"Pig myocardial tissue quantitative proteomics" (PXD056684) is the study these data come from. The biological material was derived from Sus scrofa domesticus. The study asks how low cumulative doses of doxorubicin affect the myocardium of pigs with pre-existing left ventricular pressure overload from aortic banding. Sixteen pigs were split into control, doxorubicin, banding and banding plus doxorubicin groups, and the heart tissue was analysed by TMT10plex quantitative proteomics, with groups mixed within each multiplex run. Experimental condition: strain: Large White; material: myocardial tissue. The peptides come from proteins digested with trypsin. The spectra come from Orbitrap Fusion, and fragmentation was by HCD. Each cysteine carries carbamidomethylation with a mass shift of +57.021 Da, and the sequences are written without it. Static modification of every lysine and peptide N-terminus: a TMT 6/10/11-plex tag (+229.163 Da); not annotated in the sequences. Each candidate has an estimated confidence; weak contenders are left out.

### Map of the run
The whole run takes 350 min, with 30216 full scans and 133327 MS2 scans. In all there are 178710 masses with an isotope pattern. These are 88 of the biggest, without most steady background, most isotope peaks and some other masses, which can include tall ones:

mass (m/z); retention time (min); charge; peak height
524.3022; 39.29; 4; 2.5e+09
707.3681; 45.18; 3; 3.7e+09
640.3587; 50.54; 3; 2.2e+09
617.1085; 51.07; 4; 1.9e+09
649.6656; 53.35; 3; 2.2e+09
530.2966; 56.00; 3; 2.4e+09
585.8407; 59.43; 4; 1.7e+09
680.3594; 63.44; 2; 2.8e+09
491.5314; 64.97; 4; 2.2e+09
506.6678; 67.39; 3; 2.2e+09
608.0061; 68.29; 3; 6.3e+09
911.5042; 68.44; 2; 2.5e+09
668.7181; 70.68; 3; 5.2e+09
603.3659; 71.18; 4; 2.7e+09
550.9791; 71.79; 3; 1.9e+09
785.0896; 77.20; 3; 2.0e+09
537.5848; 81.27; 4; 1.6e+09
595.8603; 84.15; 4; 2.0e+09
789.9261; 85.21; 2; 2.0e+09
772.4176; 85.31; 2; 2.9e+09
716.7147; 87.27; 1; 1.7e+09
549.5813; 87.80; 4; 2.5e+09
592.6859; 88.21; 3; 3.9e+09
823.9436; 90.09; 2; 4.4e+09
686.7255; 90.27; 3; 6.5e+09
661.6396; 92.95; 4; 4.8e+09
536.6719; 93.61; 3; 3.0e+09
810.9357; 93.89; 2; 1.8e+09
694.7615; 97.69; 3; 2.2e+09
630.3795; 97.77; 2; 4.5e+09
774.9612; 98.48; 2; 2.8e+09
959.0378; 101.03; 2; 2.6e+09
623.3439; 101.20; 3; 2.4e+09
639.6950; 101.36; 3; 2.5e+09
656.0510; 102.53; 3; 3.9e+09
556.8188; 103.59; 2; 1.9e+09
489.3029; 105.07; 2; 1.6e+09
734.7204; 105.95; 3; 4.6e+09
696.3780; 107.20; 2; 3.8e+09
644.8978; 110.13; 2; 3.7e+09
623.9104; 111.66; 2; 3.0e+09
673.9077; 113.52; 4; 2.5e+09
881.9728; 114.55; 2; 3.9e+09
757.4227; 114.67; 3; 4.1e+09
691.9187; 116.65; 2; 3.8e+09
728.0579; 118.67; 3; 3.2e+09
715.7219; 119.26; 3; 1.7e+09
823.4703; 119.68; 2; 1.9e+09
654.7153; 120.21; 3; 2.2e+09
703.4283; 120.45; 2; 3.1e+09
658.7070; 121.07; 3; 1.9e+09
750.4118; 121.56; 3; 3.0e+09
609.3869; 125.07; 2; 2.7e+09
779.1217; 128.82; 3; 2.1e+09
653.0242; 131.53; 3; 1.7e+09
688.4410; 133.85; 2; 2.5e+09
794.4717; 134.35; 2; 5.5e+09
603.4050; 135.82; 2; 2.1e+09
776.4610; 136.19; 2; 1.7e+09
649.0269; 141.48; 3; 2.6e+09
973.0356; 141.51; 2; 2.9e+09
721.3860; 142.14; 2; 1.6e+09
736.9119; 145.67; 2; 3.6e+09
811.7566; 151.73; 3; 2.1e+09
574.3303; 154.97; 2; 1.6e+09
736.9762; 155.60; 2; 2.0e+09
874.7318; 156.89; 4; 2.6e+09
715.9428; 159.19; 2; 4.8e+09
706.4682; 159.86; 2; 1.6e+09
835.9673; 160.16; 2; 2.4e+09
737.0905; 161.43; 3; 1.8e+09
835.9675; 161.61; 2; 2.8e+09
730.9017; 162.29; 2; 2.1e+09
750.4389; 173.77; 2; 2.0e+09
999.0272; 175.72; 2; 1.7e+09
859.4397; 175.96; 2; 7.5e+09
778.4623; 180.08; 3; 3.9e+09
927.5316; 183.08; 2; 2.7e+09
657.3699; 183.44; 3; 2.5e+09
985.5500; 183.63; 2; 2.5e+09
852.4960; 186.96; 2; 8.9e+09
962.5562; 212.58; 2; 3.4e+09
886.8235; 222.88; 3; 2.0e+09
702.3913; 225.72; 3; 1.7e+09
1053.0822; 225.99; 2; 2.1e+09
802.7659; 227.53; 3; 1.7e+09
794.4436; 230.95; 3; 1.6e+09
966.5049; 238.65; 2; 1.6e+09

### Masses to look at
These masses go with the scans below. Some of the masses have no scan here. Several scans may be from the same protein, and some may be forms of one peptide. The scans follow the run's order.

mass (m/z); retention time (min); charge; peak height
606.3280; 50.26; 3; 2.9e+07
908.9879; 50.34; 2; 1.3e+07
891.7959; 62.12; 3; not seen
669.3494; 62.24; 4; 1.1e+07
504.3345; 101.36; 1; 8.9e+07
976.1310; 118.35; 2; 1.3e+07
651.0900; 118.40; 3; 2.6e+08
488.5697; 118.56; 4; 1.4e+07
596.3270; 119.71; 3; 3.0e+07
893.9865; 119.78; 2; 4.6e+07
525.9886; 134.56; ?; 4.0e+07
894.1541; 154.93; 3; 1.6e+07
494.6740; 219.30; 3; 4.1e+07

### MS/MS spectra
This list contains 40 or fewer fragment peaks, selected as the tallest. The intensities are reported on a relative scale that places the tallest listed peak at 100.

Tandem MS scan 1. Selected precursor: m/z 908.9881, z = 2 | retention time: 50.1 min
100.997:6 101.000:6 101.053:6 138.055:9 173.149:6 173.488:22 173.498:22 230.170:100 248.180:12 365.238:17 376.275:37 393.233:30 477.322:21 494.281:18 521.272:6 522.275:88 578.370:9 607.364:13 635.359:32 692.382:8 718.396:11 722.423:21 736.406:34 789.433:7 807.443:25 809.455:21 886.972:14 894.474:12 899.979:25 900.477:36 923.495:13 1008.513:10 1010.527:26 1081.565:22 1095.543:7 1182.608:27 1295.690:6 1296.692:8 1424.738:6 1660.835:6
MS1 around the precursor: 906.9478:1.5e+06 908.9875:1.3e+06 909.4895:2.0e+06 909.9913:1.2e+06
Fragment matches: 230.17 is whole tag; 365.24 is a1; 376.28 is y1; 393.23 is b1; 477.32 is y2; 494.28 is a2; 522.28 is b2; 578.37 is y3; 607.36 is a3; 635.36 is b3; 718.40 is b4-H2O; 722.42 is y5; 736.41 is b4; 789.43 is b5-H2O; 807.44 is b5; 809.46 is y6; 894.47 is b6; 899.98 is precursor-H2O²⁺; 900.48 is precursor-NH3²⁺; 923.50 is y7; 1008.51 is b7; 1010.53 is y8; 1081.57 is y9; 1095.54 is b8; 1182.61 is y10; 1295.69 is y11; 1296.69 is y11 iso1; 1424.74 is y12
Likeliest peptide: YEITASNSSGTTK
P(correct): 99%
Protein: Titin (A0A8D1CN76)

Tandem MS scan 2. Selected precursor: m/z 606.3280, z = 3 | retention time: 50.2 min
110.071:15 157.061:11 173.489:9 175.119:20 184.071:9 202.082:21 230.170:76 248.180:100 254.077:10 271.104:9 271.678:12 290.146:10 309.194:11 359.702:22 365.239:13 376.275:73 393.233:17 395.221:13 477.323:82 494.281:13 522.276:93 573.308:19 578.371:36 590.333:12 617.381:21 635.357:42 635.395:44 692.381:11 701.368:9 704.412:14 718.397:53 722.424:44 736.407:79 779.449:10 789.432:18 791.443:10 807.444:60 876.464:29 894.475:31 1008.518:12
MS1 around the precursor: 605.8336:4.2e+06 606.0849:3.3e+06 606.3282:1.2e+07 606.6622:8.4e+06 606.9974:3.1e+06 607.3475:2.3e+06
Same neutral mass as scan 1, in a different charge state and at about the same time. Recurring here: scan 1's b4, b5, b6, b7, y1, y2, y3 and y5.
Fragment matches: 184.07 is internal SN-H2O; 202.08 is internal SN; 230.17 is whole tag; 309.19 is y4-H2O²⁺; 365.24 is a1; 376.28 is y1; 393.23 is b1; 477.32 is y2; 494.28 is a2; 522.28 is b2; 578.37 is y3; 617.38 is y4-H2O; 635.36 is b3; 635.40 is y4; 704.41 is y5-H2O; 718.40 is b4-H2O; 722.42 is y5; 736.41 is b4; 779.45 is a5; 789.43 is b5-H2O; 791.44 is y6-H2O; 807.44 is b5; 876.46 is b6-H2O; 894.48 is b6; 1008.52 is b7
Likeliest peptide: YEITASNSSGTTK
P(correct): 99%
Protein: Titin (A0A8D1CN76)

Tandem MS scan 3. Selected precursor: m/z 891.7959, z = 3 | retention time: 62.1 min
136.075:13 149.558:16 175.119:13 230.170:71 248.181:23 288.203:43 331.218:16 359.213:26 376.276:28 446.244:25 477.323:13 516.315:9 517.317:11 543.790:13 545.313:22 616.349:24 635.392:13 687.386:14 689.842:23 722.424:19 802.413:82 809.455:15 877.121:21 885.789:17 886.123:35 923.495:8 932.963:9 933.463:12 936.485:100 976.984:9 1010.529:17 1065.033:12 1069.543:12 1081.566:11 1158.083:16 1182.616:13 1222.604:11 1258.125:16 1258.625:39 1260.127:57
Relative to scan 2, the neutral mass is about 856.40 Da heavier. The peaks in common include that scan's y1, y2, y4 and y5.
Fragment matches: 136.08 is immonium Y; 230.17 is whole tag; 331.22 is a1; 359.21 is b1; 376.28 is y1; 446.24 is b2; 477.32 is y2; 517.32 is a3; 543.79 is b9²⁺; 545.31 is b3; 616.35 is b4; 635.39 is y4; 687.39 is b5; 689.84 is b11²⁺; 722.42 is y5; 802.41 is b6; 809.46 is y6; 885.79 is precursor-H2O³⁺; 886.12 is precursor-NH3³⁺; 923.50 is y7; 932.96 is b16²⁺; 933.46 is b16²⁺ iso1; 936.49 is y16²⁺; 1010.53 is y8; 1065.03 is y19²⁺; 1069.54 is b9-NH3; 1081.57 is y9; 1158.08 is y21²⁺; 1182.62 is y10
Likeliest peptide: ESVAADAGRYEITASNSSGTTK
P(correct): 99%
Protein: Titin (A0A8D1CN76)

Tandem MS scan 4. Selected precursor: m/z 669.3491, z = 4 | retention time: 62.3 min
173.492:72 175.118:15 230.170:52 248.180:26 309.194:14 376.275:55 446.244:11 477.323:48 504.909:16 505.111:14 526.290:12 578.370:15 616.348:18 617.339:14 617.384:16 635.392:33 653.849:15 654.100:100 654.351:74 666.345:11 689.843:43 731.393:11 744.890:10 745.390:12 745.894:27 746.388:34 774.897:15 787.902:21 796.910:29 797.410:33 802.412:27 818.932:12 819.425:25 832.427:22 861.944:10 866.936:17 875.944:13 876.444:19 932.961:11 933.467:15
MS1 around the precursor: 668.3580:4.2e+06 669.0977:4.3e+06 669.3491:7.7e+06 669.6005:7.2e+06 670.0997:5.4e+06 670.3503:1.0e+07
Fragment matches: 230.17 is whole tag; 309.19 is y4-H2O²⁺; 376.28 is y1; 446.24 is b2; 477.32 is y2; 578.37 is y3; 616.35 is b4; 617.38 is y4-H2O; 635.39 is y4; 689.84 is b11²⁺; 746.39 is b12²⁺; 787.90 is b13-H2O²⁺; 796.91 is b13²⁺; 797.41 is b13²⁺ iso1; 802.41 is b6; 832.43 is b14²⁺; 866.94 is b15-H2O²⁺; 875.94 is b15²⁺; 876.44 is b15²⁺ iso1; 932.96 is b16²⁺; 933.47 is b16²⁺ iso1
Likeliest peptide: ESVAADAGRYEITASNSSGTTK isolated at M+1
P(correct): 99%
Protein: Titin (A0A8D1CN76)

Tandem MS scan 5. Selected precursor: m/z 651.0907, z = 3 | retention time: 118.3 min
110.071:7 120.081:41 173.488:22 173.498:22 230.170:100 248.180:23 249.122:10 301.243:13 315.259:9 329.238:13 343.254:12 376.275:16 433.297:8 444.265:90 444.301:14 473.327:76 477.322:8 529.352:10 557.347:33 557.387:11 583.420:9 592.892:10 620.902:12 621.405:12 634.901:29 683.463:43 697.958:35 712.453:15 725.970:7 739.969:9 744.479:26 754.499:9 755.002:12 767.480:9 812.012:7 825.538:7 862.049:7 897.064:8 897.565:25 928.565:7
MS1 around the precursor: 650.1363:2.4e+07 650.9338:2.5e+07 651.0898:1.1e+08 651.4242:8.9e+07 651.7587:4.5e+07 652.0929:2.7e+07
Fragment matches: 230.17 is whole tag; 301.24 is a1; 329.24 is b1; 376.28 is y1; 444.27 is b2; 473.33 is y2; 529.35 is a3; 557.35 is b3; 592.89 is y7²⁺; 634.90 is b8²⁺; 683.46 is y4; 697.96 is y9²⁺; 712.45 is internal PISGK; 739.97 is b10²⁺; 754.50 is y10²⁺; 755.00 is y10²⁺ iso1; 767.48 is b5; 812.01 is y11²⁺
Likeliest peptide: VDIPISGKPLPK
P(correct): 99%
Protein: Titin (A0A8D1CN76)

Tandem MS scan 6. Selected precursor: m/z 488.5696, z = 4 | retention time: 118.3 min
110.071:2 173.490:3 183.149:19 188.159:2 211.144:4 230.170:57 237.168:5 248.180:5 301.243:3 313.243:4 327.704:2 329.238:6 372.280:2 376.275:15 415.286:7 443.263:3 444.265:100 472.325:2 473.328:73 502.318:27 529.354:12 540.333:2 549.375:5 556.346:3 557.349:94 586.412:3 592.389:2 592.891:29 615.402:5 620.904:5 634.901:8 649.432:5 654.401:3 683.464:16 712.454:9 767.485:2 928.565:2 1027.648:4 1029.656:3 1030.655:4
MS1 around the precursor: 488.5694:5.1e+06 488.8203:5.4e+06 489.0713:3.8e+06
The same neutral mass as scan 5, at another charge and at about the same time. Shared peaks include scan 5's b2, b3, b5, b8²⁺, y1, y2, y4 and y7²⁺.
Fragment matches: 183.15 is internal IP-CO; 211.14 is internal IP; 230.17 is whole tag; 237.17 is y2²⁺; 301.24 is a1; 329.24 is b1; 376.28 is y1; 415.29 is internal GK; 444.27 is b2; 473.33 is y2; 502.32 is internal SGK; 529.35 is a3; 549.38 is y6²⁺; 557.35 is b3; 586.41 is y3; 592.89 is y7²⁺; 615.40 is internal ISGK; 634.90 is b8²⁺; 649.43 is y8²⁺; 654.40 is b4; 683.46 is y4; 712.45 is internal PISGK; 767.49 is b5
Likeliest peptide: VDIPISGKPLPK
P(correct): 99%
Protein: Titin (A0A8D1CN76)

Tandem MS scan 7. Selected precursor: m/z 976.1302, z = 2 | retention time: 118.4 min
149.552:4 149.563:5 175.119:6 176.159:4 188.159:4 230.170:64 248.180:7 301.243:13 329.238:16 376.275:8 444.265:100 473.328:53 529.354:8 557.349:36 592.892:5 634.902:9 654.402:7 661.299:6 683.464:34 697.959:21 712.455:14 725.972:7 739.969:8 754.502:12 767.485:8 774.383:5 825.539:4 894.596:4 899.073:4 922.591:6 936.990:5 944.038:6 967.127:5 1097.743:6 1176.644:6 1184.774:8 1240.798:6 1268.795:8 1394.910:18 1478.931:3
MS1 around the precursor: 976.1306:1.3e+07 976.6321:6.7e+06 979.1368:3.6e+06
The same neutral mass as scan 6, in a different charge state and at about the same time. The peaks in common include that scan's b3, b4, b5, b8²⁺, y1, y2, y4 and y7²⁺.
Fragment matches: 230.17 is whole tag; 301.24 is a1; 329.24 is b1; 376.28 is y1; 444.27 is b2; 473.33 is y2; 529.35 is a3; 557.35 is b3; 592.89 is y7²⁺; 634.90 is b8²⁺; 654.40 is b4; 683.46 is y4; 697.96 is y9²⁺; 712.46 is internal PISGK; 739.97 is b10²⁺; 754.50 is y10²⁺; 767.49 is b5; 967.13 is precursor-H2O²⁺; 1097.74 is y6; 1184.77 is y7; 1240.80 is a8; 1268.80 is b8; 1394.91 is y9; 1478.93 is b10
Likeliest peptide: VDIPISGKPLPK
P(correct): 99%
Protein: Titin (A0A8D1CN76)

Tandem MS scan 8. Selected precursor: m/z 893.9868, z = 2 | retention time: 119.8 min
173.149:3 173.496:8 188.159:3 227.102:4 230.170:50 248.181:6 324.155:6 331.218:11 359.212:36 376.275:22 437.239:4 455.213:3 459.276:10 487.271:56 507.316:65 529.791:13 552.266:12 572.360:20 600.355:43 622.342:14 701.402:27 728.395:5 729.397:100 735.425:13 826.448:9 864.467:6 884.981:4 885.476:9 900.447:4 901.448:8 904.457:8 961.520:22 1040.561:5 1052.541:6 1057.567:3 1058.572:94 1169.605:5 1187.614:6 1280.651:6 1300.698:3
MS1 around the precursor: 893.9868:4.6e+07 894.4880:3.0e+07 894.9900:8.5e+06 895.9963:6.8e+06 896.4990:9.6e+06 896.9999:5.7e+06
Fragment matches: 227.10 is internal EP; 230.17 is whole tag; 324.16 is internal EPP; 331.22 is a1; 359.21 is b1; 376.28 is y1; 437.24 is internal LEPP; 455.21 is internal PEID; 459.28 is a2; 487.27 is b2; 507.32 is y2; 529.79 is y7²⁺; 552.27 is internal PPEID; 572.36 is a3; 600.36 is b3; 622.34 is y3; 701.40 is a4; 729.40 is b4; 735.43 is y4; 826.45 is b5; 864.47 is y5; 884.98 is precursor-H2O²⁺; 885.48 is precursor-NH3²⁺; 961.52 is y6; 1040.56 is y7-H2O; 1052.54 is b7; 1058.57 is y7; 1169.61 is y8-H2O; 1187.61 is y8; 1280.65 is b9; 1300.70 is y9
Likeliest peptide: EQLEPPEIDMK
P(correct): 99%
Protein: Titin (A0A8D1CN76)

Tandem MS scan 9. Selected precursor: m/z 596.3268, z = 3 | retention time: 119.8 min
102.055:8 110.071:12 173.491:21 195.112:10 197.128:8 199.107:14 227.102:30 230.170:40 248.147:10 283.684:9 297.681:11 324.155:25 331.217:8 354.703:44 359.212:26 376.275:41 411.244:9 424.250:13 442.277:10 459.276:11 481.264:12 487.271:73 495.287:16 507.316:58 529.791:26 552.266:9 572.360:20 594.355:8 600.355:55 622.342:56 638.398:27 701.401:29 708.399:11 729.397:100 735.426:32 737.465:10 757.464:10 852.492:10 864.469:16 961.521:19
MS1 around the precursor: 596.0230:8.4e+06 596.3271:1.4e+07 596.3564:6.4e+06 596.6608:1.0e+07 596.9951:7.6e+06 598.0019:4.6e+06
Same neutral mass as scan 8, at another charge and at about the same time. The peaks in common include that scan's b4, y1, y2, y3, y4, y5, y6 and y7²⁺.
Fragment matches: 102.06 is immonium E; 195.11 is internal PP; 199.11 is internal EP-CO; 227.10 is internal EP; 230.17 is whole tag; 324.16 is internal EPP; 331.22 is a1; 359.21 is b1; 376.28 is y1; 459.28 is a2; 481.26 is y6²⁺; 487.27 is b2; 507.32 is y2; 529.79 is y7²⁺; 552.27 is internal PPEID; 572.36 is a3; 600.36 is b3; 622.34 is y3; 701.40 is a4; 729.40 is b4; 735.43 is y4; 864.47 is y5; 961.52 is y6
Likeliest peptide: EQLEPPEIDMK
P(correct): 99%
Protein: Titin (A0A8D1CN76)

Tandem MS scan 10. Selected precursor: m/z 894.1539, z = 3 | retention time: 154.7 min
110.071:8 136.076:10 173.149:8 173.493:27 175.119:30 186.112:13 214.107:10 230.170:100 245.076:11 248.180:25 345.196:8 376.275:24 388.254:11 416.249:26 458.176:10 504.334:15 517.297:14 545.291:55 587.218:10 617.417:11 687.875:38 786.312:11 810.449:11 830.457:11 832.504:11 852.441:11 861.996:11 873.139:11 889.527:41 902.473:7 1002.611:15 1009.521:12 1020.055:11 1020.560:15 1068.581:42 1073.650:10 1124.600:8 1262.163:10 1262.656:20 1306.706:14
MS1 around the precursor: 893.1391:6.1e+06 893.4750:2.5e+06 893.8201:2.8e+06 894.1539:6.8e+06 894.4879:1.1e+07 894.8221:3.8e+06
Fragment matches: 136.08 is immonium Y; 175.12 is y1; 230.17 is whole tag; 388.25 is a1; 416.25 is b1; 517.30 is a2; 545.29 is b2; 687.88 is b7²⁺; 830.46 is internal PPKYD; 852.44 is b11²⁺; 1009.52 is b14²⁺; 1020.06 is y16²⁺; 1020.56 is y16²⁺ iso1; 1068.58 is y17²⁺; 1124.60 is y18-NH3²⁺; 1306.71 is y12
Likeliest peptide: WEPPKYDGGSQVTNYIVLR
P(correct): 90%
Protein: Titin (A0A8D1CN76)

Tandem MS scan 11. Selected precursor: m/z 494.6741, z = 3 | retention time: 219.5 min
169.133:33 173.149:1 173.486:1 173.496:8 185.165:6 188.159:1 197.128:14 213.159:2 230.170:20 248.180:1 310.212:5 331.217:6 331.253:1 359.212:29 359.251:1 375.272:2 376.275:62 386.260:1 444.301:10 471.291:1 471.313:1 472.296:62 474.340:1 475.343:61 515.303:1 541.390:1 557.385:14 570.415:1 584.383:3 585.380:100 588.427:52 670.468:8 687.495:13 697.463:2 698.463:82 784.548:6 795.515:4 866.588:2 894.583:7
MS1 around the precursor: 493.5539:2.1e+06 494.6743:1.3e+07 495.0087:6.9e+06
Fragment matches: 169.13 is internal PV-CO; 185.17 is internal VL-CO; 197.13 is internal PV; 213.16 is internal VL; 230.17 is whole tag; 310.21 is internal LPV; 331.22 is a1; 359.21 is b1; 359.25 is y1-NH3; 375.27 is y8³⁺; 376.28 is y1; 444.30 is a2; 472.30 is b2; 475.34 is y2; 557.39 is a3; 570.42 is y3-H2O; 585.38 is b3; 588.43 is y3; 670.47 is y4-NH3; 687.50 is y4; 698.46 is b4; 784.55 is y5; 795.52 is b5; 866.59 is a6; 894.58 is b6
Likeliest peptide: ELLLPVLVK
P(correct): 99%
Protein: Titin (A0A8D1CN76)

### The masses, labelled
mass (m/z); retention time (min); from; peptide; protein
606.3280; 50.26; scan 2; YEITASNSSGTTK; Titin (A0A8D1CN76)
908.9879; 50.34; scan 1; YEITASNSSGTTK; Titin (A0A8D1CN76)
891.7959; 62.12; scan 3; ESVAADAGRYEITASNSSGTTK; Titin (A0A8D1CN76)
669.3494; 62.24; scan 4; ESVAADAGRYEITASNSSGTTK isolated at M+1; Titin (A0A8D1CN76)
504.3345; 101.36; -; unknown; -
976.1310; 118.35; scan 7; VDIPISGKPLPK; Titin (A0A8D1CN76)
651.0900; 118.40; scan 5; VDIPISGKPLPK; Titin (A0A8D1CN76)
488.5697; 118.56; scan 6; VDIPISGKPLPK; Titin (A0A8D1CN76)
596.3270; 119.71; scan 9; EQLEPPEIDMK; Titin (A0A8D1CN76)
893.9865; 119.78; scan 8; EQLEPPEIDMK; Titin (A0A8D1CN76)
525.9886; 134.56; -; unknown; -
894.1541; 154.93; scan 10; WEPPKYDGGSQVTNYIVLR; Titin (A0A8D1CN76)
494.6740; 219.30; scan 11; ELLLPVLVK; Titin (A0A8D1CN76)

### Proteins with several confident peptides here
- Scans 1, 2, 3, 4, 5, 6, 7, 8, 9, 10 and 11: 6 peptides of Titin (A0A8D1CN76). These scans cover residues 20057-20076, 20093-20104, 20135-20156 and 20188-20206 of its 27023 residues.